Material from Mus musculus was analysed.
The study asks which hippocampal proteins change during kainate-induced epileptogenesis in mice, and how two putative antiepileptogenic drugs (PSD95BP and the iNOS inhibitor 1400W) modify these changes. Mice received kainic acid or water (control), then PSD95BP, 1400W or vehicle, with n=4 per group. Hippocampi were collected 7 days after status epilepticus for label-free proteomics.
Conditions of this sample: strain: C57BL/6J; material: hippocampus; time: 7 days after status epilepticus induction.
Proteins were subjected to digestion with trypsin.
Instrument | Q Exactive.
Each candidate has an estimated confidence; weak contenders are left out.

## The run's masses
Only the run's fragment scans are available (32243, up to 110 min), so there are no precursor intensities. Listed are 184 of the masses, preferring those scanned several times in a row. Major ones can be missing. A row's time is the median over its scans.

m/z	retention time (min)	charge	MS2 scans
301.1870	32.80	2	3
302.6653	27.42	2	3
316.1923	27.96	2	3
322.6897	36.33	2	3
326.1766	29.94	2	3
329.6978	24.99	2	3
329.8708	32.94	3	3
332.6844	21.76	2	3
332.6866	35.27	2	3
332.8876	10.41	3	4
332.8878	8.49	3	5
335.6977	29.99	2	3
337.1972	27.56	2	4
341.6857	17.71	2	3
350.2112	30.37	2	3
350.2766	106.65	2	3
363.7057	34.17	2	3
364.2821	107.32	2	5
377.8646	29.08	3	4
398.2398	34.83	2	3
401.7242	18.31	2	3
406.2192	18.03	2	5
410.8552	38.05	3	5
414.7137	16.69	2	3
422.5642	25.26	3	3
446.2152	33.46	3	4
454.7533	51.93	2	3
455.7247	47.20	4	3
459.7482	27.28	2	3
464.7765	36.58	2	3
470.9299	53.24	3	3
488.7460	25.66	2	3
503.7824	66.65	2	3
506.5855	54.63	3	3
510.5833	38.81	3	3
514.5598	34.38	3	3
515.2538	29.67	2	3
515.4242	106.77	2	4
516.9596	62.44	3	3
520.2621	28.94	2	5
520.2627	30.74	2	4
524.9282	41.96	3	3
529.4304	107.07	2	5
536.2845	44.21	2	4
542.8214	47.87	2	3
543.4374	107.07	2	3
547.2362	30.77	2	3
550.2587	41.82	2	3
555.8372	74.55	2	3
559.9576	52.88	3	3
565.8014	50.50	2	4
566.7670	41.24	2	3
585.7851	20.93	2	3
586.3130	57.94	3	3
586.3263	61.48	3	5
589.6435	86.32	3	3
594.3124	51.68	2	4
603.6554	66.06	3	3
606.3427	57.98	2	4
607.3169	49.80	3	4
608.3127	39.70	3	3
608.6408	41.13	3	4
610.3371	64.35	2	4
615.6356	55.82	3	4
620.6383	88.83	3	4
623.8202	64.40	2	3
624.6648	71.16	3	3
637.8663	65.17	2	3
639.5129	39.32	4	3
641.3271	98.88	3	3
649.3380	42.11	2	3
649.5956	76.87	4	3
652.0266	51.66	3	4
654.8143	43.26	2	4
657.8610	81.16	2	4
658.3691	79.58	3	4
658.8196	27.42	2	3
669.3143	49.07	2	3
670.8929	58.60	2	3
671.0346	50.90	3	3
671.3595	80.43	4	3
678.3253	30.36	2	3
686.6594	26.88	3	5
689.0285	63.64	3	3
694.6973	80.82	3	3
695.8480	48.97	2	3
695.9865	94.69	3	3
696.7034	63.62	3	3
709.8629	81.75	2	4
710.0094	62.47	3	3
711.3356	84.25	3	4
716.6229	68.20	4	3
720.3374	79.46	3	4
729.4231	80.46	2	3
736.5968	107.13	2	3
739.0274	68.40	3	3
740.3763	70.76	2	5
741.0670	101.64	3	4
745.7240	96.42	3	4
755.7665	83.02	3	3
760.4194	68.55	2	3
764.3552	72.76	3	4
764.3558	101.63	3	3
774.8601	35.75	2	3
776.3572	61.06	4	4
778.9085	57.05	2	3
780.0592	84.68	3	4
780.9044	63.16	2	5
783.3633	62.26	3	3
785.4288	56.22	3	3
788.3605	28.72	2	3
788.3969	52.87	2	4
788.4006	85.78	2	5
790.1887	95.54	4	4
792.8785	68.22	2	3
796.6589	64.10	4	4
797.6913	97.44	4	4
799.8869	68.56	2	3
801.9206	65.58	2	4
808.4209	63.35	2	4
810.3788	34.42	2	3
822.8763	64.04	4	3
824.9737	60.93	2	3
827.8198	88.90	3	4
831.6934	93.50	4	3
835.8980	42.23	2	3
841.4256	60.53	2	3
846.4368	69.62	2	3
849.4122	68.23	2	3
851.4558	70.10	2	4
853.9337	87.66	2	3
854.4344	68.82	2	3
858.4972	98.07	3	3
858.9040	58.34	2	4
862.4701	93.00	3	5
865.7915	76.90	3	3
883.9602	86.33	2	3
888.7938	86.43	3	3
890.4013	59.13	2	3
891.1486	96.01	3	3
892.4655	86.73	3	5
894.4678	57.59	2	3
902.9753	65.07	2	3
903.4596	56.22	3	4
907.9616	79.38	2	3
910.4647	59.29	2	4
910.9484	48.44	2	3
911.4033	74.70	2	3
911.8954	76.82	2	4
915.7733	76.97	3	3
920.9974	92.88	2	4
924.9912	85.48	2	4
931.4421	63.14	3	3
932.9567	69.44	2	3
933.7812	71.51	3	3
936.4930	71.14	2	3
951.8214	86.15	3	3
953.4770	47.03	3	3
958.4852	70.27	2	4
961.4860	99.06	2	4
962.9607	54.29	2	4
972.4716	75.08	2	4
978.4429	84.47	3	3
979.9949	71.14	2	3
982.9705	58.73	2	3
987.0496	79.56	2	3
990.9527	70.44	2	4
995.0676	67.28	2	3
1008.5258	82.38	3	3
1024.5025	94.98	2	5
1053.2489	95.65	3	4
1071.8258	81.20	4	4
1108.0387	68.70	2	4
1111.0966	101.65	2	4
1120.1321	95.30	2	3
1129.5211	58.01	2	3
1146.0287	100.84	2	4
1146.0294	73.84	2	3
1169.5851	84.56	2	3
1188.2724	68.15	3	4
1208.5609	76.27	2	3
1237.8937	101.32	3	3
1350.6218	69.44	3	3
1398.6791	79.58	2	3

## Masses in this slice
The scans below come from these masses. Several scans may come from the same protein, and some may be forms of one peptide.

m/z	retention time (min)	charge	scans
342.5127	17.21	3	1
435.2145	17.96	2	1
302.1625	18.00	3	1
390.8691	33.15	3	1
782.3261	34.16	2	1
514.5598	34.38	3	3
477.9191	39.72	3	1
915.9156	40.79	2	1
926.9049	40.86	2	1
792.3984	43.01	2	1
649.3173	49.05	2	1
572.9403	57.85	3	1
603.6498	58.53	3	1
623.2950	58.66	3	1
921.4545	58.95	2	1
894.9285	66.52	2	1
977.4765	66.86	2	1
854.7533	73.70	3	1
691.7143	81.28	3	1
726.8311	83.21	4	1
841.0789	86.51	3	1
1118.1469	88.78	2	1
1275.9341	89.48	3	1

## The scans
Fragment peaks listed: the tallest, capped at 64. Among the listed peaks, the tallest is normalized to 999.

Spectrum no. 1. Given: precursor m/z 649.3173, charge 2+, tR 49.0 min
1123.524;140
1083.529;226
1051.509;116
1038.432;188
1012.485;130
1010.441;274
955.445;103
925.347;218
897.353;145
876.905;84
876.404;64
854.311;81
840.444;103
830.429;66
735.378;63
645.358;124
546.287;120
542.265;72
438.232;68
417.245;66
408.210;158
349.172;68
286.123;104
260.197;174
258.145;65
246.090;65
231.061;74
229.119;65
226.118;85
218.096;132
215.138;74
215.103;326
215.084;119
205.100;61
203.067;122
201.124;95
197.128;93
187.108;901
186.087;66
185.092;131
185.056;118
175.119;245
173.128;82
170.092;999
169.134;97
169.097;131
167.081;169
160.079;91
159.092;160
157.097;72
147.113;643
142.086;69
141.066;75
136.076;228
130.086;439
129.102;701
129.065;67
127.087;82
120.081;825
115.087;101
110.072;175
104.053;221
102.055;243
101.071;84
Assignment: DVAGDASESALLK + a sodium ion in place of a proton (+21.982 Da) (site open) - 90%
Peak labels:
1123.524;140 [unassigned]
1083.529;226 [y11]
1051.509;116 [unassigned]
1038.432;188 [b11]
1012.485;130 [y10]
1010.441;274 [a11]
955.445;103 [unassigned]
925.347;218 [b10]
897.353;145 [a10]
876.905;84 [unassigned]
876.404;64 [unassigned]
854.311;81 [b9]
840.444;103 [y8]
830.429;66 [unassigned]
735.378;63 [unassigned]
645.358;124 [unassigned]
546.287;120 [unassigned]
542.265;72 [y11++]
438.232;68 [unassigned]
417.245;66 [unassigned]
408.210;158 [unassigned]
349.172;68 [unassigned]
286.123;104 [unassigned]
260.197;174 [y2]
258.145;65 [a3]
246.090;65 [unassigned]
231.061;74 [unassigned]
229.119;65 [unassigned]
226.118;85 [unassigned]
218.096;132 [unassigned]
215.138;74 [unassigned]
215.103;326 [b2]
215.084;119 [unassigned]
205.100;61 [unassigned]
203.067;122 [unassigned]
201.124;95 [unassigned]
197.128;93 [unassigned]
187.108;901 [a2]
186.087;66 [unassigned]
185.092;131 [unassigned]
185.056;118 [unassigned]
175.119;245 [unassigned]
173.128;82 [unassigned]
170.092;999 [unassigned]
169.134;97 [unassigned]
169.097;131 [unassigned]
167.081;169 [unassigned]
160.079;91 [unassigned]
159.092;160 [unassigned]
157.097;72 [unassigned]
147.113;643 [y1]
142.086;69 [unassigned]
141.066;75 [unassigned]
136.076;228 [unassigned]
130.086;439 [y1-NH3]
129.102;701 [y1-H2O]
129.065;67 [unassigned]
127.087;82 [unassigned]
120.081;825 [unassigned]
115.087;101 [unassigned]
110.072;175 [unassigned]
104.053;221 [unassigned]
102.055;243 [unassigned]
101.071;84 [unassigned]

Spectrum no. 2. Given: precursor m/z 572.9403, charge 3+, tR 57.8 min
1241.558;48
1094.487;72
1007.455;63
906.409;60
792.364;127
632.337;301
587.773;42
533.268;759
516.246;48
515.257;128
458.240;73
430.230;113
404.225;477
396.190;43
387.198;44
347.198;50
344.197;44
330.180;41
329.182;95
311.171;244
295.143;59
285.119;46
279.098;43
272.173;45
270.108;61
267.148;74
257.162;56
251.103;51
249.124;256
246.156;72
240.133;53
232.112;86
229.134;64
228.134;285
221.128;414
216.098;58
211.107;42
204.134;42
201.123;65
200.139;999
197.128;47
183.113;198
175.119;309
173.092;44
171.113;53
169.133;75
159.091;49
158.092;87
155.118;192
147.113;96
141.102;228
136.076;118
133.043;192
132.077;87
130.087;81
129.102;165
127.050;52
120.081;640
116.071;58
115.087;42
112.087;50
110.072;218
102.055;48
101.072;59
Assignment: NITFFSTNC[Carbamidomethyl]VEGTAR - 99%
Peak labels:
1241.558;48 [y11]
1094.487;72 [y10]
1007.455;63 [y9]
906.409;60 [y8]
792.364;127 [y7]
632.337;301 [y6]
587.773;42 [unassigned]
533.268;759 [y5]
516.246;48 [y5-NH3]
515.257;128 [y5-H2O]
458.240;73 [b4-H2O]
430.230;113 [unassigned]
404.225;477 [y4]
396.190;43 [internal TFF]
387.198;44 [y4-NH3]
347.198;50 [unassigned]
344.197;44 [unassigned]
330.180;41 [y3-NH3]
329.182;95 [b3]
311.171;244 [b3-H2O]
295.143;59 [internal FF]
285.119;46 [unassigned]
279.098;43 [unassigned]
272.173;45 [unassigned]
270.108;61 [unassigned]
267.148;74 [internal FF-CO]
257.162;56 [unassigned]
251.103;51 [unassigned]
249.124;256 [internal TF]
246.156;72 [y2]
240.133;53 [unassigned]
232.112;86 [unassigned]
229.134;64 [unassigned]
228.134;285 [b2]
221.128;414 [internal TF-CO]
216.098;58 [internal TN]
211.107;42 [b2-NH3]
204.134;42 [unassigned]
201.123;65 [unassigned]
200.139;999 [a2]
197.128;47 [unassigned]
183.113;198 [unassigned]
175.119;309 [y1]
173.092;44 [internal TA]
171.113;53 [unassigned]
169.133;75 [unassigned]
159.091;49 [unassigned]
158.092;87 [y1-NH3]
155.118;192 [unassigned]
147.113;96 [unassigned]
141.102;228 [unassigned]
136.076;118 [unassigned]
133.043;192 [imm(C(cam))]
132.077;87 [unassigned]
130.087;81 [unassigned]
129.102;165 [unassigned]
127.050;52 [unassigned]
120.081;640 [imm(F)]
116.071;58 [unassigned]
115.087;42 [unassigned]
112.087;50 [imm(R-NH3)]
110.072;218 [unassigned]
102.055;48 [imm(E)]
101.072;59 [unassigned]

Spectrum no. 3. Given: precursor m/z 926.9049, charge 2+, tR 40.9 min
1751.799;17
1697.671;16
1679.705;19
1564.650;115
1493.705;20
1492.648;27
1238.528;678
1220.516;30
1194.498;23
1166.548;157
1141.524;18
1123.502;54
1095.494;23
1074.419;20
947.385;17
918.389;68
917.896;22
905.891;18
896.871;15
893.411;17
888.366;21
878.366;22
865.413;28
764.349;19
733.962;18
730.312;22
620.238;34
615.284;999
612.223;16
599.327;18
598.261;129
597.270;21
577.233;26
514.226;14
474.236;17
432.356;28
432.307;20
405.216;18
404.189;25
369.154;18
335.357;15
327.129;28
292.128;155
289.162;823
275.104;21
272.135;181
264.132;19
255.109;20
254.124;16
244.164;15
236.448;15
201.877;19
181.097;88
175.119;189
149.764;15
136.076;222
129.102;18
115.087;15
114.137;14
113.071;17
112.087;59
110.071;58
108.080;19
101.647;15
Assignment: YQLSIHETEDPNDNR with a sodium ion in place of a proton (+21.982 Da) (unlocalised) - 90%
Peak labels:
1751.799;17 [unassigned]
1697.671;16 [unassigned]
1679.705;19 [unassigned]
1564.650;115 [b13]
1493.705;20 [unassigned]
1492.648;27 [unassigned]
1238.528;678 [b10]
1220.516;30 [b10-H2O]
1194.498;23 [unassigned]
1166.548;157 [unassigned]
1141.524;18 [unassigned]
1123.502;54 [b9]
1095.494;23 [unassigned]
1074.419;20 [unassigned]
947.385;17 [unassigned]
918.389;68 [prec-NH3++]
917.896;22 [prec-H2O++]
905.891;18 [unassigned]
896.871;15 [unassigned]
893.411;17 [b7]
888.366;21 [unassigned]
878.366;22 [unassigned]
865.413;28 [a7]
764.349;19 [unassigned]
733.962;18 [unassigned]
730.312;22 [y6]
620.238;34 [unassigned]
615.284;999 [y5]
612.223;16 [unassigned]
599.327;18 [unassigned]
598.261;129 [y5-NH3]
597.270;21 [y5-H2O]
577.233;26 [unassigned]
514.226;14 [unassigned]
474.236;17 [b4-H2O]
432.356;28 [unassigned]
432.307;20 [unassigned]
405.216;18 [b3]
404.189;25 [y3]
369.154;18 [unassigned]
335.357;15 [unassigned]
327.129;28 [internal DPN]
292.128;155 [b2]
289.162;823 [y2]
275.104;21 [b2-NH3]
272.135;181 [y2-NH3]
264.132;19 [a2]
255.109;20 [unassigned]
254.124;16 [unassigned]
244.164;15 [unassigned]
236.448;15 [unassigned]
201.877;19 [unassigned]
181.097;88 [unassigned]
175.119;189 [y1]
149.764;15 [unassigned]
136.076;222 [imm(Y)]
129.102;18 [unassigned]
115.087;15 [unassigned]
114.137;14 [unassigned]
113.071;17 [unassigned]
112.087;59 [imm(R-NH3)]
110.071;58 [imm(H)]
108.080;19 [unassigned]
101.647;15 [unassigned]

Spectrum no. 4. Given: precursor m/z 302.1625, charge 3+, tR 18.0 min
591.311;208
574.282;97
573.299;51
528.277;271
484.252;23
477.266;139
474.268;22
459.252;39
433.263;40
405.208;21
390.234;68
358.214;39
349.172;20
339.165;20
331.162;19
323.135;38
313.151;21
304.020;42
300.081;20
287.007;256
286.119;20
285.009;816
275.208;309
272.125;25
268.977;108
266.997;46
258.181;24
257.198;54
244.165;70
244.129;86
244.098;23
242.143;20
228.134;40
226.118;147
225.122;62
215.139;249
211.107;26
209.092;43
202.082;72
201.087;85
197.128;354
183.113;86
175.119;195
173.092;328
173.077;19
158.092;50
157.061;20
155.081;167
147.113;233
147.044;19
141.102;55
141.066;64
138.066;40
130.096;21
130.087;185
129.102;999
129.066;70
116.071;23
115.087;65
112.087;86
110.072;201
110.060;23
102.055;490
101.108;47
Assignment: AELNSDKK - 90%
Peak labels:
591.311;208 [y5]
574.282;97 [y5-NH3]
573.299;51 [y5-H2O]
528.277;271 [unassigned]
484.252;23 [unassigned]
477.266;139 [y4]
474.268;22 [unassigned]
459.252;39 [y4-H2O]
433.263;40 [unassigned]
405.208;21 [unassigned]
390.234;68 [y3]
358.214;39 [unassigned]
349.172;20 [unassigned]
339.165;20 [unassigned]
331.162;19 [internal SDK]
323.135;38 [unassigned]
313.151;21 [internal SDK-H2O]
304.020;42 [unassigned]
300.081;20 [unassigned]
287.007;256 [unassigned]
286.119;20 [unassigned]
285.009;816 [unassigned]
275.208;309 [y2]
272.125;25 [unassigned]
268.977;108 [unassigned]
266.997;46 [unassigned]
258.181;24 [y2-NH3]
257.198;54 [y2-H2O]
244.165;70 [unassigned]
244.129;86 [unassigned]
244.098;23 [unassigned]
242.143;20 [unassigned]
228.134;40 [unassigned]
226.118;147 [unassigned]
225.122;62 [unassigned]
215.139;249 [unassigned]
211.107;26 [unassigned]
209.092;43 [unassigned]
202.082;72 [unassigned]
201.087;85 [b2]
197.128;354 [unassigned]
183.113;86 [unassigned]
175.119;195 [unassigned]
173.092;328 [a2]
173.077;19 [unassigned]
158.092;50 [unassigned]
157.061;20 [unassigned]
155.081;167 [unassigned]
147.113;233 [y1]
147.044;19 [unassigned]
141.102;55 [unassigned]
141.066;64 [unassigned]
138.066;40 [unassigned]
130.096;21 [unassigned]
130.087;185 [y1-NH3]
129.102;999 [y1-H2O]
129.066;70 [unassigned]
116.071;23 [unassigned]
115.087;65 [unassigned]
112.087;86 [unassigned]
110.072;201 [unassigned]
110.060;23 [unassigned]
102.055;490 [imm(E)]
101.108;47 [imm(K)]

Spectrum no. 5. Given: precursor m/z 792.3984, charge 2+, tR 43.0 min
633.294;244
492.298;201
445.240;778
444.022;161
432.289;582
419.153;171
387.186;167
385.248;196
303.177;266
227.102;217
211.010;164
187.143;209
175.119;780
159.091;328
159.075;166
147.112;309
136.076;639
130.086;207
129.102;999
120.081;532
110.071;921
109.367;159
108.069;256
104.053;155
Assignment: unknown

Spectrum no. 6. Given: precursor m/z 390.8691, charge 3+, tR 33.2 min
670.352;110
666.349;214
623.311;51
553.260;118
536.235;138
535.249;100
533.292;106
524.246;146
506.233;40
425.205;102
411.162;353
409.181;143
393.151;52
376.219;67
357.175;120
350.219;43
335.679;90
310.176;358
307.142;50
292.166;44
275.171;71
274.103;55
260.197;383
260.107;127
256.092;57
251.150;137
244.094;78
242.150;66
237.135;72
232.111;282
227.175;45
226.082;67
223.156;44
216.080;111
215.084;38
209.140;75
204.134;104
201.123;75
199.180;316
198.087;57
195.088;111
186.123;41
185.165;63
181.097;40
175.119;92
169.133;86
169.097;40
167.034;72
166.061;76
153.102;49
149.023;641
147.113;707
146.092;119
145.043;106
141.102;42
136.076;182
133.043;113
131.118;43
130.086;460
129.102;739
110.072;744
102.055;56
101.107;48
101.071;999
Assignment: [Carbamidomethyl]-AC[Carbamidomethyl]VIHGTDLK - 40%
Peak labels:
670.352;110 [y6]
666.349;214 [unassigned]
623.311;51 [unassigned]
553.260;118 [unassigned]
536.235;138 [unassigned]
535.249;100 [unassigned]
533.292;106 [y5]
524.246;146 [unassigned]
506.233;40 [unassigned]
425.205;102 [unassigned]
411.162;353 [internal HGTD]
409.181;143 [unassigned]
393.151;52 [unassigned]
376.219;67 [unassigned]
357.175;120 [unassigned]
350.219;43 [internal VIH]
335.679;90 [y6++]
310.176;358 [unassigned]
307.142;50 [unassigned]
292.166;44 [unassigned]
275.171;71 [unassigned]
274.103;55 [internal GTD]
260.197;383 [y2]
260.107;127 [unassigned]
256.092;57 [internal GTD-H2O]
251.150;137 [unassigned]
244.094;78 [unassigned]
242.150;66 [unassigned]
237.135;72 [unassigned]
232.111;282 [unassigned]
227.175;45 [unassigned]
226.082;67 [unassigned]
223.156;44 [unassigned]
216.080;111 [unassigned]
215.084;38 [unassigned]
209.140;75 [unassigned]
204.134;104 [unassigned]
201.123;75 [unassigned]
199.180;316 [unassigned]
198.087;57 [unassigned]
195.088;111 [unassigned]
186.123;41 [unassigned]
185.165;63 [unassigned]
181.097;40 [unassigned]
175.119;92 [unassigned]
169.133;86 [unassigned]
169.097;40 [unassigned]
167.034;72 [unassigned]
166.061;76 [unassigned]
153.102;49 [unassigned]
149.023;641 [unassigned]
147.113;707 [y1]
146.092;119 [unassigned]
145.043;106 [unassigned]
141.102;42 [unassigned]
136.076;182 [unassigned]
133.043;113 [imm(C(cam))]
131.118;43 [unassigned]
130.086;460 [y1-NH3]
129.102;739 [y1-H2O]
110.072;744 [imm(H)]
102.055;56 [unassigned]
101.107;48 [imm(K)]
101.071;999 [a1]

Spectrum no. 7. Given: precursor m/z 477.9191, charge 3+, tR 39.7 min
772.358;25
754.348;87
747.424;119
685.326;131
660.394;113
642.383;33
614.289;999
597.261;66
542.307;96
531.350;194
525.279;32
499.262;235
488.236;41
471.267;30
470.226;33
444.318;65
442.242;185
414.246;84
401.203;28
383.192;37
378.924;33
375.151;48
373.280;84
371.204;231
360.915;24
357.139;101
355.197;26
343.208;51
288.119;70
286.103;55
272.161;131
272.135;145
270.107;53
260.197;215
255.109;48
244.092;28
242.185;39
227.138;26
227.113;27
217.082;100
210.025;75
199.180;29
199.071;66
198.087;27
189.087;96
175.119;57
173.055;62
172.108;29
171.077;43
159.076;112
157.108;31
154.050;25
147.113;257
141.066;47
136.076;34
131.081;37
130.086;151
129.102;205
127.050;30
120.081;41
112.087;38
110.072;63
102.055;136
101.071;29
Assignment: RDVAGDASESALLK - 99%
Peak labels:
772.358;25 [b8]
754.348;87 [b8-H2O]
747.424;119 [y7]
685.326;131 [b7]
660.394;113 [y6]
642.383;33 [y6-H2O]
614.289;999 [b6]
597.261;66 [b6-NH3]
542.307;96 [unassigned]
531.350;194 [y5]
525.279;32 [unassigned]
499.262;235 [b5]
488.236;41 [unassigned]
471.267;30 [a5]
470.226;33 [unassigned]
444.318;65 [y4]
442.242;185 [b4]
414.246;84 [a4]
401.203;28 [internal ESAL]
383.192;37 [unassigned]
378.924;33 [unassigned]
375.151;48 [internal ASES]
373.280;84 [y3]
371.204;231 [b3]
360.915;24 [unassigned]
357.139;101 [unassigned]
355.197;26 [unassigned]
343.208;51 [a3]
288.119;70 [internal ASE]
286.103;55 [unassigned]
272.161;131 [internal SAL]
272.135;145 [b2]
270.107;53 [internal ASE-H2O]
260.197;215 [y2]
255.109;48 [b2-NH3]
244.092;28 [internal AGD]
242.185;39 [y2-H2O]
227.138;26 [unassigned]
227.113;27 [unassigned]
217.082;100 [internal SE]
210.025;75 [unassigned]
199.180;29 [unassigned]
199.071;66 [internal SE-H2O]
198.087;27 [unassigned]
189.087;96 [internal SE-CO]
175.119;57 [unassigned]
173.055;62 [internal GD]
172.108;29 [unassigned]
171.077;43 [unassigned]
159.076;112 [internal AS]
157.108;31 [unassigned]
154.050;25 [unassigned]
147.113;257 [y1]
141.066;47 [internal AS-H2O]
136.076;34 [unassigned]
131.081;37 [internal AS-CO]
130.086;151 [y1-NH3]
129.102;205 [y1-H2O]
127.050;30 [unassigned]
120.081;41 [unassigned]
112.087;38 [imm(R-NH3)]
110.072;63 [unassigned]
102.055;136 [imm(E)]
101.071;29 [unassigned]

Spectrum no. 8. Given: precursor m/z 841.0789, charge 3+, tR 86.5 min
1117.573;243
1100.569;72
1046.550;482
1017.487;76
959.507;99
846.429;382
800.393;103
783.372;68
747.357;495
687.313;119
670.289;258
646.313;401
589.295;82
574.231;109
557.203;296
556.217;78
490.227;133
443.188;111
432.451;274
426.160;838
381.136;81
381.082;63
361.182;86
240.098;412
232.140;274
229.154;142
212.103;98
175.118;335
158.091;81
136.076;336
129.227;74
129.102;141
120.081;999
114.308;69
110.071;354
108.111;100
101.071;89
Assignment: [Carbamidomethyl]-QAADMILLDDNFASIVTGVEEGR - 60%; alternatively QAAD[Carbamidomethyl]MILLDDNFASIVTGVEEGR - 10%
The doubt is over which residue is modified.
Peak labels (first sequence):
1117.573;243 [y11]
1100.569;72 [y11-NH3]
1046.550;482 [y10]
1017.487;76 [unassigned]
959.507;99 [y9]
846.429;382 [y8]
800.393;103 [b7]
783.372;68 [b7-NH3]
747.357;495 [y7]
687.313;119 [b6]
670.289;258 [b6-NH3]
646.313;401 [y6]
589.295;82 [y5]
574.231;109 [b5]
557.203;296 [b5-NH3]
556.217;78 [b5-H2O]
490.227;133 [y4]
443.188;111 [b4]
432.451;274 [unassigned]
426.160;838 [b4-NH3]
381.136;81 [unassigned]
381.082;63 [unassigned]
361.182;86 [y3]
240.098;412 [b2-NH3]
232.140;274 [y2]
229.154;142 [unassigned]
212.103;98 [unassigned]
175.118;335 [y1]
158.091;81 [a1]
136.076;336 [unassigned]
129.227;74 [unassigned]
129.102;141 [unassigned]
120.081;999 [imm(F)]
114.308;69 [unassigned]
110.071;354 [unassigned]
108.111;100 [unassigned]
101.071;89 [imm(Q)]

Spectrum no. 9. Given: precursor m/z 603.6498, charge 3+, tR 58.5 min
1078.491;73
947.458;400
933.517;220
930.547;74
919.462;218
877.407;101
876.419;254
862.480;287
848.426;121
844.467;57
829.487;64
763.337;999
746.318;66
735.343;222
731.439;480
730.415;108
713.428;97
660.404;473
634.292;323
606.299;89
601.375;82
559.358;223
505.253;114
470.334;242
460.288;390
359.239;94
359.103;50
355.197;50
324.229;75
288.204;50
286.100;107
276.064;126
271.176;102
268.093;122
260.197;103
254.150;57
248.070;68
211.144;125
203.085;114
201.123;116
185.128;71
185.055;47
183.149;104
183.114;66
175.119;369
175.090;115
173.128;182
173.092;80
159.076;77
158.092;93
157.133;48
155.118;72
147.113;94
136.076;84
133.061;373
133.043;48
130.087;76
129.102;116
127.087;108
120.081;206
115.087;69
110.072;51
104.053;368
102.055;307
Assignment: no confident match

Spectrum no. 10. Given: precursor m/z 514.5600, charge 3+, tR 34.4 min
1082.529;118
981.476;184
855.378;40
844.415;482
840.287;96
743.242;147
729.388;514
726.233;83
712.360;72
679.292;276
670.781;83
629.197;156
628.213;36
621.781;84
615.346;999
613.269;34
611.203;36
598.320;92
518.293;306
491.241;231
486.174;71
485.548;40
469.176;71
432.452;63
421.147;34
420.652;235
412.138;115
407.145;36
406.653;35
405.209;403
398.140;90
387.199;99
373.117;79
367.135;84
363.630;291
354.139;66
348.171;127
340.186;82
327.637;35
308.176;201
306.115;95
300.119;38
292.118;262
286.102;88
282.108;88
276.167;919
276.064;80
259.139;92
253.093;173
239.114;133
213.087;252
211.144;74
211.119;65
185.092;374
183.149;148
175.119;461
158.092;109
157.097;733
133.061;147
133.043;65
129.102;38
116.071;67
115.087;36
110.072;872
Assignment: SPDC[Carbamidomethyl]THDNPLETR - 99%
Peak labels:
1082.529;118 [y9]
981.476;184 [y8]
855.378;40 [unassigned]
844.415;482 [y7]
840.287;96 [unassigned]
743.242;147 [unassigned]
729.388;514 [y6]
726.233;83 [unassigned]
712.360;72 [y6-NH3]
679.292;276 [y11++]
670.781;83 [y11-NH3++]
629.197;156 [unassigned]
628.213;36 [unassigned]
621.781;84 [y10++]
615.346;999 [y5]
613.269;34 [y10-NH3++]
611.203;36 [unassigned]
598.320;92 [y5-NH3]
518.293;306 [y4]
491.241;231 [y8++]
486.174;71 [unassigned]
485.548;40 [y12+++]
469.176;71 [unassigned]
432.452;63 [unassigned]
421.147;34 [unassigned]
420.652;235 [unassigned]
412.138;115 [unassigned]
407.145;36 [b7++]
406.653;35 [unassigned]
405.209;403 [y3]
398.140;90 [b7-H2O++]
387.199;99 [y3-H2O]
373.117;79 [internal PDC[Carbamidomethyl]]
367.135;84 [internal HDN]
363.630;291 [unassigned]
354.139;66 [internal THD]
348.171;127 [unassigned]
340.186;82 [internal PLE]
327.637;35 [unassigned]
308.176;201 [y5++]
306.115;95 [unassigned]
300.119;38 [b3]
292.118;262 [unassigned]
286.102;88 [unassigned]
282.108;88 [b3-H2O]
276.167;919 [y2]
276.064;80 [internal DC[Carbamidomethyl]]
259.139;92 [y2-NH3]
253.093;173 [internal HD]
239.114;133 [internal TH]
213.087;252 [internal PD]
211.144;74 [internal PL]
211.119;65 [internal TH-CO]
185.092;374 [b2]
183.149;148 [internal PL-CO]
175.119;461 [y1]
158.092;109 [y1-NH3]
157.097;733 [a2]
133.061;147 [unassigned]
133.043;65 [imm(C(cam))]
129.102;38 [unassigned]
116.071;67 [unassigned]
115.087;36 [unassigned]
110.072;872 [imm(H)]

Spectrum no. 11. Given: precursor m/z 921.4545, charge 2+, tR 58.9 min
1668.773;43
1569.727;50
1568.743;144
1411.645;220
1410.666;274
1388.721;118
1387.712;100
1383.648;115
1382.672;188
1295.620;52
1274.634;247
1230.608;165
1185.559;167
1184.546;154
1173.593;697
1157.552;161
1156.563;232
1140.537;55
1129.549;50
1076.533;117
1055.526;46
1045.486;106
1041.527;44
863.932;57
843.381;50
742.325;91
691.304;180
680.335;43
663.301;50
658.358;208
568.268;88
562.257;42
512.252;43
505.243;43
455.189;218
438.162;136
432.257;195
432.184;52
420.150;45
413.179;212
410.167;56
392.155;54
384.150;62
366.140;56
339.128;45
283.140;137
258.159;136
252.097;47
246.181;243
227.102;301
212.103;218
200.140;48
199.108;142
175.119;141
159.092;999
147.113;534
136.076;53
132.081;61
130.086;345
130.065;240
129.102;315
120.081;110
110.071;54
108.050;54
Assignment: DGPNALTPPPTTPEWVK with a sodium ion in place of a proton (+21.982 Da) (unlocalised) - 90%
Peak labels:
1668.773;43 [unassigned]
1569.727;50 [unassigned]
1568.743;144 [unassigned]
1411.645;220 [unassigned]
1410.666;274 [b14]
1388.721;118 [y12 13C]
1387.712;100 [y12]
1383.648;115 [unassigned]
1382.672;188 [unassigned]
1295.620;52 [unassigned]
1274.634;247 [y11]
1230.608;165 [unassigned]
1185.559;167 [unassigned]
1184.546;154 [unassigned]
1173.593;697 [y10]
1157.552;161 [unassigned]
1156.563;232 [y10-NH3]
1140.537;55 [unassigned]
1129.549;50 [unassigned]
1076.533;117 [y9]
1055.526;46 [unassigned]
1045.486;106 [unassigned]
1041.527;44 [unassigned]
863.932;57 [y16++]
843.381;50 [unassigned]
742.325;91 [unassigned]
691.304;180 [unassigned]
680.335;43 [y5]
663.301;50 [y5-NH3]
658.358;208 [unassigned]
568.268;88 [b6]
562.257;42 [unassigned]
512.252;43 [unassigned]
505.243;43 [unassigned]
455.189;218 [b5]
438.162;136 [b5-NH3]
432.257;195 [y3]
432.184;52 [unassigned]
420.150;45 [unassigned]
413.179;212 [unassigned]
410.167;56 [unassigned]
392.155;54 [unassigned]
384.150;62 [b4]
366.140;56 [b4-H2O]
339.128;45 [unassigned]
283.140;137 [internal PNA]
258.159;136 [unassigned]
252.097;47 [b3-H2O]
246.181;243 [y2]
227.102;301 [unassigned]
212.103;218 [internal PN]
200.140;48 [unassigned]
199.108;142 [internal TP]
175.119;141 [unassigned]
159.092;999 [imm(W)]
147.113;534 [y1]
136.076;53 [unassigned]
132.081;61 [unassigned]
130.086;345 [y1-NH3]
130.065;240 [unassigned]
129.102;315 [y1-H2O]
120.081;110 [unassigned]
110.071;54 [unassigned]
108.050;54 [unassigned]

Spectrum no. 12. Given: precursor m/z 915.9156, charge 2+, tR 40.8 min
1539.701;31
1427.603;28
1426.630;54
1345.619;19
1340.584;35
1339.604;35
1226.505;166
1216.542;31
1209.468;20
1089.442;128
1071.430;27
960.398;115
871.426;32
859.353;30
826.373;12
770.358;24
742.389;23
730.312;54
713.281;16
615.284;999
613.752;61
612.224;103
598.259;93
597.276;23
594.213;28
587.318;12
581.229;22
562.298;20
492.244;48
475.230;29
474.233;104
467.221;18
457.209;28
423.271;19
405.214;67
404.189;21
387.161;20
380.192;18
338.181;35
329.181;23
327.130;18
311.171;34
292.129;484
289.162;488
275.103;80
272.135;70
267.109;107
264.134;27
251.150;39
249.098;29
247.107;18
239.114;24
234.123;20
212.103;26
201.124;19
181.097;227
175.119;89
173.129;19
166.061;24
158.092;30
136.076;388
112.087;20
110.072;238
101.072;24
Relative to scan 3, this peptide measures about 21.98 Da lighter. The peaks in common include that scan's b2, b3, y1, y2, y3, y5 and y6. Moved by the same mass: that scan's b7 to 871.43, b10 to 1216.54.
Assignment: YQLSIHETEDPNDNR - 99%
Peak labels:
1539.701;31 [y13]
1427.603;28 [unassigned]
1426.630;54 [y12]
1345.619;19 [unassigned]
1340.584;35 [unassigned]
1339.604;35 [unassigned]
1226.505;166 [y10]
1216.542;31 [b10]
1209.468;20 [y10-NH3]
1089.442;128 [y9]
1071.430;27 [y9-H2O]
960.398;115 [y8]
871.426;32 [b7]
859.353;30 [y7]
826.373;12 [unassigned]
770.358;24 [y13++]
742.389;23 [b6]
730.312;54 [y6]
713.281;16 [y6-NH3]
615.284;999 [y5]
613.752;61 [y10++]
612.224;103 [unassigned]
598.259;93 [y5-NH3]
597.276;23 [y5-H2O]
594.213;28 [unassigned]
587.318;12 [b5-H2O]
581.229;22 [unassigned]
562.298;20 [unassigned]
492.244;48 [b4]
475.230;29 [unassigned]
474.233;104 [b4-H2O]
467.221;18 [internal SIHE]
457.209;28 [unassigned]
423.271;19 [unassigned]
405.214;67 [b3]
404.189;21 [y3]
387.161;20 [y3-NH3]
380.192;18 [internal IHE]
338.181;35 [internal SIH]
329.181;23 [internal QLS]
327.130;18 [internal DPN]
311.171;34 [internal QLS-H2O]
292.129;484 [b2]
289.162;488 [y2]
275.103;80 [b2-NH3]
272.135;70 [y2-NH3]
267.109;107 [internal HE]
264.134;27 [a2]
251.150;39 [internal IH]
249.098;29 [internal HE-H2O]
247.107;18 [unassigned]
239.114;24 [internal HE-CO]
234.123;20 [unassigned]
212.103;26 [internal PN]
201.124;19 [internal LS]
181.097;227 [unassigned]
175.119;89 [y1]
173.129;19 [internal LS-CO]
166.061;24 [unassigned]
158.092;30 [y1-NH3]
136.076;388 [imm(Y)]
112.087;20 [imm(R-NH3)]
110.072;238 [imm(H)]
101.072;24 [imm(Q)]

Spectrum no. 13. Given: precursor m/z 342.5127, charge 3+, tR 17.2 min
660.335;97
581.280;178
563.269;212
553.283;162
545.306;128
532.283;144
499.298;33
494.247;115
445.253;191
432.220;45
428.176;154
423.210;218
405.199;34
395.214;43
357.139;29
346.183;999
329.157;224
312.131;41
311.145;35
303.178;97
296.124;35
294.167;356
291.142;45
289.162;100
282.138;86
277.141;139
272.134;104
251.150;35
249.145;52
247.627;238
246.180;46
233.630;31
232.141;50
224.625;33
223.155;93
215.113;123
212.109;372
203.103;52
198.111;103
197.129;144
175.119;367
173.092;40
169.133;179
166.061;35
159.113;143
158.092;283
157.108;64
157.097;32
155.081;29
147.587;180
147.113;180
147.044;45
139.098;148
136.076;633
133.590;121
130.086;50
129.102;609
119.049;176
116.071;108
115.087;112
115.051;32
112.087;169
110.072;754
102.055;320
Assignment: RHEASVGGGR - 99%
Peak labels:
660.335;97 [unassigned]
581.280;178 [b5]
563.269;212 [b5-H2O]
553.283;162 [a5]
545.306;128 [unassigned]
532.283;144 [y6]
499.298;33 [unassigned]
494.247;115 [b4]
445.253;191 [y5]
432.220;45 [unassigned]
428.176;154 [unassigned]
423.210;218 [b3]
405.199;34 [b3-H2O]
395.214;43 [a3]
357.139;29 [unassigned]
346.183;999 [y4]
329.157;224 [y4-NH3]
312.131;41 [unassigned]
311.145;35 [unassigned]
303.178;97 [unassigned]
296.124;35 [unassigned]
294.167;356 [b2]
291.142;45 [b5++]
289.162;100 [y3]
282.138;86 [b5-H2O++]
277.141;139 [b2-NH3]
272.134;104 [y3-NH3]
251.150;35 [unassigned]
249.145;52 [unassigned]
247.627;238 [b4++]
246.180;46 [unassigned]
233.630;31 [unassigned]
232.141;50 [y2]
224.625;33 [unassigned]
223.155;93 [unassigned]
215.113;123 [y2-NH3]
212.109;372 [b3++]
203.103;52 [b3-H2O++]
198.111;103 [unassigned]
197.129;144 [unassigned]
175.119;367 [y1]
173.092;40 [unassigned]
169.133;179 [unassigned]
166.061;35 [unassigned]
159.113;143 [unassigned]
158.092;283 [y1-NH3]
157.108;64 [y1-H2O]
157.097;32 [internal VG]
155.081;29 [unassigned]
147.587;180 [b2++]
147.113;180 [unassigned]
147.044;45 [unassigned]
139.098;148 [unassigned]
136.076;633 [unassigned]
133.590;121 [unassigned]
130.086;50 [unassigned]
129.102;609 [internal VG-CO]
119.049;176 [unassigned]
116.071;108 [unassigned]
115.087;112 [unassigned]
115.051;32 [internal GG]
112.087;169 [imm(R-NH3)]
110.072;754 [imm(H)]
102.055;320 [imm(E)]

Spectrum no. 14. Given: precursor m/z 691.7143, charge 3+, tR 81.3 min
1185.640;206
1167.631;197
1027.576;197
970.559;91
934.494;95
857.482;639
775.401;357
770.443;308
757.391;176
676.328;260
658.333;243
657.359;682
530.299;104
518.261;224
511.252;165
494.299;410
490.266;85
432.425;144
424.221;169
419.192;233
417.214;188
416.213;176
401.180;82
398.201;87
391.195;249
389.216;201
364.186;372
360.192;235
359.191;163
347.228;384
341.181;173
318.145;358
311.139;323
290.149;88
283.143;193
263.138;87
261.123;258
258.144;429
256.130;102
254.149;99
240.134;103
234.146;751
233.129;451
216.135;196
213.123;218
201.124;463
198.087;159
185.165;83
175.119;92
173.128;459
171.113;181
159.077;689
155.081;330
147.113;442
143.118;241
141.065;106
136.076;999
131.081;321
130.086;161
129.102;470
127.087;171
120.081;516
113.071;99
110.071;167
Assignment: TGVTGPYVLGTGLSLYFLSK - 99%
Peak labels:
1185.640;206 [y11]
1167.631;197 [y11-H2O]
1027.576;197 [y9]
970.559;91 [y8]
934.494;95 [unassigned]
857.482;639 [y7]
775.401;357 [b8]
770.443;308 [y6]
757.391;176 [b8-H2O]
676.328;260 [b7]
658.333;243 [unassigned]
657.359;682 [y5]
530.299;104 [internal PYVLG]
518.261;224 [unassigned]
511.252;165 [internal SLYF]
494.299;410 [y4]
490.266;85 [unassigned]
432.425;144 [unassigned]
424.221;169 [internal LYF]
419.192;233 [internal TGPY]
417.214;188 [internal GPYV]
416.213;176 [b5]
401.180;82 [unassigned]
398.201;87 [b5-H2O]
391.195;249 [unassigned]
389.216;201 [unassigned]
364.186;372 [internal SLY]
360.192;235 [internal PYV]
359.191;163 [b4]
347.228;384 [y3]
341.181;173 [b4-H2O]
318.145;358 [internal GPY]
311.139;323 [internal YF]
290.149;88 [unassigned]
283.143;193 [internal YF-CO]
263.138;87 [internal YV]
261.123;258 [internal PY]
258.144;429 [b3]
256.130;102 [internal TGP]
254.149;99 [unassigned]
240.134;103 [b3-H2O]
234.146;751 [y2]
233.129;451 [internal PY-CO]
216.135;196 [y2-H2O]
213.123;218 [unassigned]
201.124;463 [internal VT]
198.087;159 [unassigned]
185.165;83 [unassigned]
175.119;92 [unassigned]
173.128;459 [internal VT-CO]
171.113;181 [internal LG]
159.077;689 [b2]
155.081;330 [internal GP]
147.113;442 [y1]
143.118;241 [internal LG-CO]
141.065;106 [b2-H2O]
136.076;999 [imm(Y)]
131.081;321 [a2]
130.086;161 [y1-NH3]
129.102;470 [y1-H2O]
127.087;171 [internal GP-CO]
120.081;516 [imm(F)]
113.071;99 [unassigned]
110.071;167 [unassigned]

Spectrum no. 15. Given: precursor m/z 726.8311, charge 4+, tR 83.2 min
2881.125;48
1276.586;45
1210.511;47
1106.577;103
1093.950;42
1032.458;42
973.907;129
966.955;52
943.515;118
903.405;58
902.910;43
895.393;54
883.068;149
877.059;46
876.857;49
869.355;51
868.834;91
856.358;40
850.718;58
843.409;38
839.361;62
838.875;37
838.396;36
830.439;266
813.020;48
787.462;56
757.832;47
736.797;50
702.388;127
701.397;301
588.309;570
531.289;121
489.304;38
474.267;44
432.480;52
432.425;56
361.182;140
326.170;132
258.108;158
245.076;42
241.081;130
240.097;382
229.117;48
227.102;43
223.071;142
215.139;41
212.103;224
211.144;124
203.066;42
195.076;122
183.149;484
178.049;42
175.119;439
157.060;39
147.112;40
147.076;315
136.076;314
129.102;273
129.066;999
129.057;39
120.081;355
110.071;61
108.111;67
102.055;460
Assignment: EQPLDEEMKEAFQNAYLELGGLGER, carrying a calcium ion in place of two protons (+37.947 Da) at an undetermined site - 90%
Peak labels:
2881.125;48 [unassigned]
1276.586;45 [unassigned]
1210.511;47 [y21-NH3++]
1106.577;103 [y10]
1093.950;42 [b18-NH3++]
1032.458;42 [unassigned]
973.907;129 [unassigned]
966.955;52 [y17++]
943.515;118 [y9]
903.405;58 [y16++ 13C]
902.910;43 [y16++]
895.393;54 [unassigned]
883.068;149 [y23+++]
877.059;46 [unassigned]
876.857;49 [unassigned]
869.355;51 [unassigned]
868.834;91 [unassigned]
856.358;40 [unassigned]
850.718;58 [y22+++]
843.409;38 [unassigned]
839.361;62 [unassigned]
838.875;37 [unassigned]
838.396;36 [unassigned]
830.439;266 [y8]
813.020;48 [y21+++]
787.462;56 [unassigned]
757.832;47 [unassigned]
736.797;50 [unassigned]
702.388;127 [unassigned]
701.397;301 [y7]
588.309;570 [y6]
531.289;121 [y5]
489.304;38 [unassigned]
474.267;44 [y4]
432.480;52 [unassigned]
432.425;56 [unassigned]
361.182;140 [y3]
326.170;132 [internal PLD]
258.108;158 [b2]
245.076;42 [internal DE]
241.081;130 [b2-NH3]
240.097;382 [b2-H2O]
229.117;48 [internal LD]
227.102;43 [unassigned]
223.071;142 [unassigned]
215.139;41 [unassigned]
212.103;224 [unassigned]
211.144;124 [internal PL]
203.066;42 [unassigned]
195.076;122 [unassigned]
183.149;484 [internal PL-CO]
178.049;42 [unassigned]
175.119;439 [y1]
157.060;39 [unassigned]
147.112;40 [unassigned]
147.076;315 [unassigned]
136.076;314 [imm(Y)]
129.102;273 [unassigned]
129.066;999 [unassigned]
129.057;39 [unassigned]
120.081;355 [imm(F)]
110.071;61 [unassigned]
108.111;67 [unassigned]
102.055;460 [a1]

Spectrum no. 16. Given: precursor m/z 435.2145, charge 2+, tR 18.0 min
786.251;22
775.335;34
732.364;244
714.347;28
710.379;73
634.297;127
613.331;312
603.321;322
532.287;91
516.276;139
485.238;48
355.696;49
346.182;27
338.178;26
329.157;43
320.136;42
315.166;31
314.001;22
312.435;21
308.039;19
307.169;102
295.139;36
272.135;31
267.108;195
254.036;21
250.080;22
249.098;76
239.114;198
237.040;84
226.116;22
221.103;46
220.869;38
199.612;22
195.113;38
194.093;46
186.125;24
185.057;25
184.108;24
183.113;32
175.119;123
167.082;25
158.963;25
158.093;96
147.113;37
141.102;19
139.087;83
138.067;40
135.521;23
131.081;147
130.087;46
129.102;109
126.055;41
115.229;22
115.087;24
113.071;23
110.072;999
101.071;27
Compared with scan 13, this peptide measures about 156.10 Da lighter. The peaks in common include that scan's y1, y4 and y6. Shifted by that mass: scan 13's b3 to 267.11 (b2 here).
Assignment: HEASVGGGR - 99%
Peak labels:
786.251;22 [unassigned]
775.335;34 [unassigned]
732.364;244 [y8]
714.347;28 [y8-H2O]
710.379;73 [unassigned]
634.297;127 [unassigned]
613.331;312 [unassigned]
603.321;322 [y7]
532.287;91 [y6]
516.276;139 [unassigned]
485.238;48 [unassigned]
355.696;49 [unassigned]
346.182;27 [y4]
338.178;26 [unassigned]
329.157;43 [y4-NH3]
320.136;42 [b3-H2O]
315.166;31 [internal ASVG]
314.001;22 [unassigned]
312.435;21 [unassigned]
308.039;19 [unassigned]
307.169;102 [unassigned]
295.139;36 [unassigned]
272.135;31 [y3-NH3]
267.108;195 [b2]
254.036;21 [unassigned]
250.080;22 [unassigned]
249.098;76 [b2-H2O]
239.114;198 [a2]
237.040;84 [unassigned]
226.116;22 [unassigned]
221.103;46 [unassigned]
220.869;38 [unassigned]
199.612;22 [unassigned]
195.113;38 [unassigned]
194.093;46 [unassigned]
186.125;24 [unassigned]
185.057;25 [unassigned]
184.108;24 [unassigned]
183.113;32 [unassigned]
175.119;123 [y1]
167.082;25 [unassigned]
158.963;25 [unassigned]
158.093;96 [y1-NH3]
147.113;37 [unassigned]
141.102;19 [unassigned]
139.087;83 [unassigned]
138.067;40 [unassigned]
135.521;23 [unassigned]
131.081;147 [unassigned]
130.087;46 [unassigned]
129.102;109 [unassigned]
126.055;41 [unassigned]
115.229;22 [unassigned]
115.087;24 [unassigned]
113.071;23 [unassigned]
110.072;999 [imm(H)]
101.071;27 [unassigned]

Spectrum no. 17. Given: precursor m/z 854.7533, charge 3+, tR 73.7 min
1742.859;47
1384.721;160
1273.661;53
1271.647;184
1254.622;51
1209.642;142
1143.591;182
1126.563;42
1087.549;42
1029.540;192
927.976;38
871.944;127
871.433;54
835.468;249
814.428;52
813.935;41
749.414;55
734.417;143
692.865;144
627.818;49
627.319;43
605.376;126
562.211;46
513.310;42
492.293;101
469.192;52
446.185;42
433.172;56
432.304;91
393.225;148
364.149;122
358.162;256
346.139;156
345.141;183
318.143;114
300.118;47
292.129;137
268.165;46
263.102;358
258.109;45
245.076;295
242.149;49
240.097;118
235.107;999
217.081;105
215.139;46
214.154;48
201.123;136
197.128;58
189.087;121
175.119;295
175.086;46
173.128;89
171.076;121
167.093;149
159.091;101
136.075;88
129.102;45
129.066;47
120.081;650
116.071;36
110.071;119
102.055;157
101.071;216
Assignment: DFTSEQIDEILQNH[Carbamidomethyl]TEIVFAR - 90%
Peak labels:
1742.859;47 [unassigned]
1384.721;160 [y11]
1273.661;53 [unassigned]
1271.647;184 [y10]
1254.622;51 [y10-NH3]
1209.642;142 [unassigned]
1143.591;182 [y9]
1126.563;42 [y9-NH3]
1087.549;42 [unassigned]
1029.540;192 [y8]
927.976;38 [y15++]
871.944;127 [unassigned]
871.433;54 [y14++]
835.468;249 [y7]
814.428;52 [unassigned]
813.935;41 [y13++]
749.414;55 [y12++]
734.417;143 [y6]
692.865;144 [y11++]
627.818;49 [y10-NH3++]
627.319;43 [y10-H2O++]
605.376;126 [y5]
562.211;46 [b5-H2O]
513.310;42 [unassigned]
492.293;101 [y4]
469.192;52 [unassigned]
446.185;42 [internal TSEQ]
433.172;56 [b4-H2O]
432.304;91 [unassigned]
393.225;148 [y3]
364.149;122 [b3]
358.162;256 [internal IDE]
346.139;156 [b3-H2O]
345.141;183 [internal SEQ]
318.143;114 [unassigned]
300.118;47 [unassigned]
292.129;137 [unassigned]
268.165;46 [unassigned]
263.102;358 [b2]
258.109;45 [internal EQ]
245.076;295 [internal DE]
242.149;49 [internal QI]
240.097;118 [internal EQ-H2O]
235.107;999 [a2]
217.081;105 [internal SE]
215.139;46 [unassigned]
214.154;48 [internal QI-CO]
201.123;136 [unassigned]
197.128;58 [unassigned]
189.087;121 [internal TS]
175.119;295 [y1]
175.086;46 [unassigned]
173.128;89 [unassigned]
171.076;121 [internal TS-H2O]
167.093;149 [unassigned]
159.091;101 [unassigned]
136.075;88 [unassigned]
129.102;45 [unassigned]
129.066;47 [unassigned]
120.081;650 [imm(F)]
116.071;36 [unassigned]
110.071;119 [imm(H)]
102.055;157 [imm(E)]
101.071;216 [imm(Q)]

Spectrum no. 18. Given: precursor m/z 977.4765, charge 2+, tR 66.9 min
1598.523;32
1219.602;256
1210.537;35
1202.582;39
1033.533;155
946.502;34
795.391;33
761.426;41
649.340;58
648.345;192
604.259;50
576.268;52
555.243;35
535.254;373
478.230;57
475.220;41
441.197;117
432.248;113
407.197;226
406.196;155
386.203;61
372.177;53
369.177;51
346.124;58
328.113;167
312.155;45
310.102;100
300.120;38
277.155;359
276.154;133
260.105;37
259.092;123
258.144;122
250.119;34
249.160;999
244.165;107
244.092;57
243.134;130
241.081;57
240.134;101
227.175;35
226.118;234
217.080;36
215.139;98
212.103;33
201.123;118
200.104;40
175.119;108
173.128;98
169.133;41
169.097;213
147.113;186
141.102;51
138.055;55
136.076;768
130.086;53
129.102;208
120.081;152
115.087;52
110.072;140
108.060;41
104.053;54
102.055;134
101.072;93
Assignment: YIEESIGESANLLGAMEK - 99%
Peak labels:
1598.523;32 [unassigned]
1219.602;256 [y12]
1210.537;35 [unassigned]
1202.582;39 [y12-NH3]
1033.533;155 [y10]
946.502;34 [y9]
795.391;33 [unassigned]
761.426;41 [y7]
649.340;58 [unassigned]
648.345;192 [y6]
604.259;50 [b5-H2O]
576.268;52 [unassigned]
555.243;35 [unassigned]
535.254;373 [y5]
478.230;57 [y4]
475.220;41 [unassigned]
441.197;117 [unassigned]
432.248;113 [unassigned]
407.197;226 [y3]
406.196;155 [b3]
386.203;61 [internal SANL]
372.177;53 [internal IEE]
369.177;51 [unassigned]
346.124;58 [internal EES]
328.113;167 [internal EES-H2O]
312.155;45 [unassigned]
310.102;100 [unassigned]
300.120;38 [unassigned]
277.155;359 [b2]
276.154;133 [y2]
260.105;37 [internal GAM]
259.092;123 [internal EE]
258.144;122 [y2-H2O]
250.119;34 [unassigned]
249.160;999 [a2]
244.165;107 [unassigned]
244.092;57 [unassigned]
243.134;130 [internal IE]
241.081;57 [internal EE-H2O]
240.134;101 [unassigned]
227.175;35 [internal LL]
226.118;234 [unassigned]
217.080;36 [internal ES]
215.139;98 [internal IE-CO]
212.103;33 [unassigned]
201.123;118 [internal SI]
200.104;40 [unassigned]
175.119;108 [unassigned]
173.128;98 [internal SI-CO]
169.133;41 [unassigned]
169.097;213 [unassigned]
147.113;186 [y1]
141.102;51 [unassigned]
138.055;55 [unassigned]
136.076;768 [imm(Y)]
130.086;53 [y1-NH3]
129.102;208 [y1-H2O]
120.081;152 [unassigned]
115.087;52 [unassigned]
110.072;140 [unassigned]
108.060;41 [unassigned]
104.053;54 [imm(M)]
102.055;134 [imm(E)]
101.072;93 [unassigned]

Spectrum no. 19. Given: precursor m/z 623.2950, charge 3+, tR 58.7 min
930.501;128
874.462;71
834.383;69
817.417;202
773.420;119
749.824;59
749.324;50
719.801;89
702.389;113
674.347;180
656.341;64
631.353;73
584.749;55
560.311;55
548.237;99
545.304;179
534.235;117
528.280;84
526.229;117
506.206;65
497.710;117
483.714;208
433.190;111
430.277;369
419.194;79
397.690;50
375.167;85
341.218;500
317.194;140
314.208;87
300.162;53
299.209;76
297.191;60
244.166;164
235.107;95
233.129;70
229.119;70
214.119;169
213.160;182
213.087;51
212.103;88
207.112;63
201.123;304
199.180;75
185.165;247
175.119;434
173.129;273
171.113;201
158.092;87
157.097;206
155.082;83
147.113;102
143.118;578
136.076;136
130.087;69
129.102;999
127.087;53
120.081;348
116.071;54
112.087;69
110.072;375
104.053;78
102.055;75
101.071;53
Assignment: GVGIISEGNETVEDIAAR with a calcium ion in place of two protons (+37.947 Da); the site is not settled - 90%
Peak labels:
930.501;128 [unassigned]
874.462;71 [y8]
834.383;69 [unassigned]
817.417;202 [unassigned]
773.420;119 [y7]
749.824;59 [unassigned]
749.324;50 [unassigned]
719.801;89 [unassigned]
702.389;113 [unassigned]
674.347;180 [y6]
656.341;64 [y6-H2O]
631.353;73 [unassigned]
584.749;55 [unassigned]
560.311;55 [unassigned]
548.237;99 [unassigned]
545.304;179 [y5]
534.235;117 [unassigned]
528.280;84 [y5-NH3]
526.229;117 [unassigned]
506.206;65 [unassigned]
497.710;117 [unassigned]
483.714;208 [unassigned]
433.190;111 [unassigned]
430.277;369 [y4]
419.194;79 [unassigned]
397.690;50 [unassigned]
375.167;85 [unassigned]
341.218;500 [unassigned]
317.194;140 [y3]
314.208;87 [internal IIS]
300.162;53 [unassigned]
299.209;76 [unassigned]
297.191;60 [unassigned]
244.166;164 [unassigned]
235.107;95 [unassigned]
233.129;70 [unassigned]
229.119;70 [unassigned]
214.119;169 [b3]
213.160;182 [unassigned]
213.087;51 [unassigned]
212.103;88 [unassigned]
207.112;63 [unassigned]
201.123;304 [unassigned]
199.180;75 [unassigned]
185.165;247 [unassigned]
175.119;434 [y1]
173.129;273 [unassigned]
171.113;201 [unassigned]
158.092;87 [y1-NH3]
157.097;206 [b2]
155.082;83 [unassigned]
147.113;102 [unassigned]
143.118;578 [unassigned]
136.076;136 [unassigned]
130.087;69 [unassigned]
129.102;999 [a2]
127.087;53 [unassigned]
120.081;348 [unassigned]
116.071;54 [unassigned]
112.087;69 [imm(R-NH3)]
110.072;375 [unassigned]
104.053;78 [unassigned]
102.055;75 [imm(E)]
101.071;53 [unassigned]

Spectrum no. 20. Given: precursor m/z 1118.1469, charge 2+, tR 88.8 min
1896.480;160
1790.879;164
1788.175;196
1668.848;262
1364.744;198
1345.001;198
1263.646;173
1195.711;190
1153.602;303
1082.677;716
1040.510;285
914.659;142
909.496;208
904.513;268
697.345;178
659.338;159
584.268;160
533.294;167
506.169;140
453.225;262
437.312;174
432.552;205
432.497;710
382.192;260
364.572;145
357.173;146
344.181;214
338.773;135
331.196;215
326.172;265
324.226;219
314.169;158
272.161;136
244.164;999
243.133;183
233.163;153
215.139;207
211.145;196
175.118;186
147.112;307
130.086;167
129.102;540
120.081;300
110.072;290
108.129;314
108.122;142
Assignment: ELTLMALHMIPLILLTTSPK - 98%
Peak labels:
1896.480;160 [unassigned]
1790.879;164 [unassigned]
1788.175;196 [unassigned]
1668.848;262 [unassigned]
1364.744;198 [unassigned]
1345.001;198 [unassigned]
1263.646;173 [unassigned]
1195.711;190 [unassigned]
1153.602;303 [b10]
1082.677;716 [y10]
1040.510;285 [b9]
914.659;142 [unassigned]
909.496;208 [b8]
904.513;268 [unassigned]
697.345;178 [unassigned]
659.338;159 [b6]
584.268;160 [unassigned]
533.294;167 [y5]
506.169;140 [unassigned]
453.225;262 [internal MALH]
437.312;174 [internal IPLI]
432.552;205 [unassigned]
432.497;710 [unassigned]
382.192;260 [internal LHM]
364.572;145 [unassigned]
357.173;146 [unassigned]
344.181;214 [b3]
338.773;135 [unassigned]
331.196;215 [y3]
326.172;265 [b3-H2O]
324.226;219 [internal IPL]
314.169;158 [y3-NH3]
272.161;136 [unassigned]
244.164;999 [y2]
243.133;183 [b2]
233.163;153 [unassigned]
215.139;207 [a2]
211.145;196 [internal IP]
175.118;186 [unassigned]
147.112;307 [y1]
130.086;167 [y1-NH3]
129.102;540 [y1-H2O]
120.081;300 [unassigned]
110.072;290 [imm(H)]
108.129;314 [unassigned]
108.122;142 [unassigned]

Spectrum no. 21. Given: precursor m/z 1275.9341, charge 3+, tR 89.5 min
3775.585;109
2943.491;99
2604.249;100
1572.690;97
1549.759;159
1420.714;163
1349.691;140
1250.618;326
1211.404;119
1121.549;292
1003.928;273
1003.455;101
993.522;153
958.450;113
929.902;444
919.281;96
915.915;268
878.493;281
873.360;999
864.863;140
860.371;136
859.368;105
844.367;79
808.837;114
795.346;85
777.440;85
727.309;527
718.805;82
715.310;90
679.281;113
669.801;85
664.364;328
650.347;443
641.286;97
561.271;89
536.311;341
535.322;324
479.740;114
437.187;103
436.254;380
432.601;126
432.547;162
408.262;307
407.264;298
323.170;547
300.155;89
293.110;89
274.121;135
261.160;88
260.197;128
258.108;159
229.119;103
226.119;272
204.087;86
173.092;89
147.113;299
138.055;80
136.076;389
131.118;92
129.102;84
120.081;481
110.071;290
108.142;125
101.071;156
Assignment: unknown

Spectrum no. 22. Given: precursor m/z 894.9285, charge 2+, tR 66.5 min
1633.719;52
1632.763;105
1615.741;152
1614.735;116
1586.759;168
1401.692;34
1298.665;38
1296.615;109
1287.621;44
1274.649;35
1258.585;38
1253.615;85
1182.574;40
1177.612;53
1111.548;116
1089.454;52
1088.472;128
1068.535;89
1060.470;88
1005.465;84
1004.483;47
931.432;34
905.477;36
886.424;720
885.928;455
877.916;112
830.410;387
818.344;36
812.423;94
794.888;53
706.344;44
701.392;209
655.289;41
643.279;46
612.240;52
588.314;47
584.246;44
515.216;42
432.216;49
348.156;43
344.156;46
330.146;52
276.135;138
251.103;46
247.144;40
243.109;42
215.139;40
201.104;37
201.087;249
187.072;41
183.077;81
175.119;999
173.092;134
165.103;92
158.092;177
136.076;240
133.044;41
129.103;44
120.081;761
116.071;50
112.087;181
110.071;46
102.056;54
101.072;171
Assignment: no reliable match

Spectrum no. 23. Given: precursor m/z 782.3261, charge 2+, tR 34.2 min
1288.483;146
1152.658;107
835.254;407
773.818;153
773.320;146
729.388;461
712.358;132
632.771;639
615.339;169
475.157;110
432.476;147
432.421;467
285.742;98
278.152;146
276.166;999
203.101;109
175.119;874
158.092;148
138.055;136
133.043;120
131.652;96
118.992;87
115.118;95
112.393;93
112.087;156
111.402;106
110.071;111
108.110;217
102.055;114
Assignment: SPDC[Carbamidomethyl]THDNPLETR with a sodium ion in place of a proton (+21.982 Da) (unlocalised) - 35%
Peak labels:
1288.483;146 [b11]
1152.658;107 [unassigned]
835.254;407 [b7]
773.818;153 [prec-NH3++]
773.320;146 [prec-H2O++]
729.388;461 [y6]
712.358;132 [y6-NH3]
632.771;639 [unassigned]
615.339;169 [y5]
475.157;110 [b8++]
432.476;147 [unassigned]
432.421;467 [unassigned]
285.742;98 [unassigned]
278.152;146 [unassigned]
276.166;999 [y2]
203.101;109 [unassigned]
175.119;874 [y1]
158.092;148 [y1-NH3]
138.055;136 [unassigned]
133.043;120 [imm(C(cam))]
131.652;96 [unassigned]
118.992;87 [unassigned]
115.118;95 [unassigned]
112.393;93 [unassigned]
112.087;156 [imm(R-NH3)]
111.402;106 [unassigned]
110.071;111 [imm(H)]
108.110;217 [unassigned]
102.055;114 [imm(E)]

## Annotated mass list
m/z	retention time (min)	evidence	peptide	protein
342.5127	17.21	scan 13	RHEASVGGGR	Mlf2
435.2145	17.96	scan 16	HEASVGGGR	Mlf2
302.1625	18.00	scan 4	AELNSDKK	-
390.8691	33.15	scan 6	[Carbamidomethyl]-AC[Carbamidomethyl]VIHGTDLK (only a guess)	Atp1a3, if the peptide is right
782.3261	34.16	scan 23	SPDC[Carbamidomethyl]THDNPLETR + a sodium ion in place of a proton (+21.982 Da) (site open) (only a guess)	Atp1a3, if the peptide is right
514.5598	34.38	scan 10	SPDC[Carbamidomethyl]THDNPLETR	Atp1a3
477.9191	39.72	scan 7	RDVAGDASESALLK	Atp1a3
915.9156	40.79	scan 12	YQLSIHETEDPNDNR	Atp1a3
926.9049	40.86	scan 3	YQLSIHETEDPNDNR, carrying a sodium ion in place of a proton (+21.982 Da) at an undetermined site	Atp1a3
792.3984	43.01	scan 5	unknown	-
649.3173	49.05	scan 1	DVAGDASESALLK with a sodium ion in place of a proton (+21.982 Da) (unlocalised)	Atp1a3
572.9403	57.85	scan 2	NITFFSTNC[Carbamidomethyl]VEGTAR	Atp1a3
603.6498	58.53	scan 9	unknown	-
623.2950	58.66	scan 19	GVGIISEGNETVEDIAAR with a calcium ion in place of two protons (+37.947 Da) (unlocalised)	Atp1a3 (or a close relative)
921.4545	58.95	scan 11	DGPNALTPPPTTPEWVK with a sodium ion in place of a proton (+21.982 Da) (unlocalised)	Atp1a3 (or a close relative)
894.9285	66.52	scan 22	unknown	-
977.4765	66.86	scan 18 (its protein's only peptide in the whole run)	YIEESIGESANLLGAMEK	Slc17a6 (rests on one peptide)
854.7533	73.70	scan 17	DFTSEQIDEILQNH[Carbamidomethyl]TEIVFAR	Atp1a3
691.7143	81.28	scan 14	TGVTGPYVLGTGLSLYFLSK	Atp5pb
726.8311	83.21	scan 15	EQPLDEEMKEAFQNAYLELGGLGER with a calcium ion in place of two protons (+37.947 Da) (unlocalised)	Atp1a3
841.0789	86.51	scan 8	[Carbamidomethyl]-QAADMILLDDNFASIVTGVEEGR (uncertain)	Atp1a3 (or a close relative), if the peptide is right
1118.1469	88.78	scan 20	ELTLMALHMIPLILLTTSPK	Mtnd4
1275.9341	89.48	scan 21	unknown	-

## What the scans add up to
- Scans 1, 2, 3, 7, 10, 11, 12, 15, 17 and 19: 9 peptides of Sodium/potassium-transporting ATPase subunit alpha-3 (Atp1a3, Q6PIC6). These scans cover residues 65-81, 218-245, 435-448, 478-492, 517-541, 620-637 and 662-682 of its 1013 residues. 2 of the peptides could also come from a close relative. Scans 6, 8 and 23 may belong here too.
- Scans 13 and 16: 2 peptides of Myeloid leukemia factor 2 (Mlf2, Q99KX1). These scans cover residues 212-221 of its 247 residues.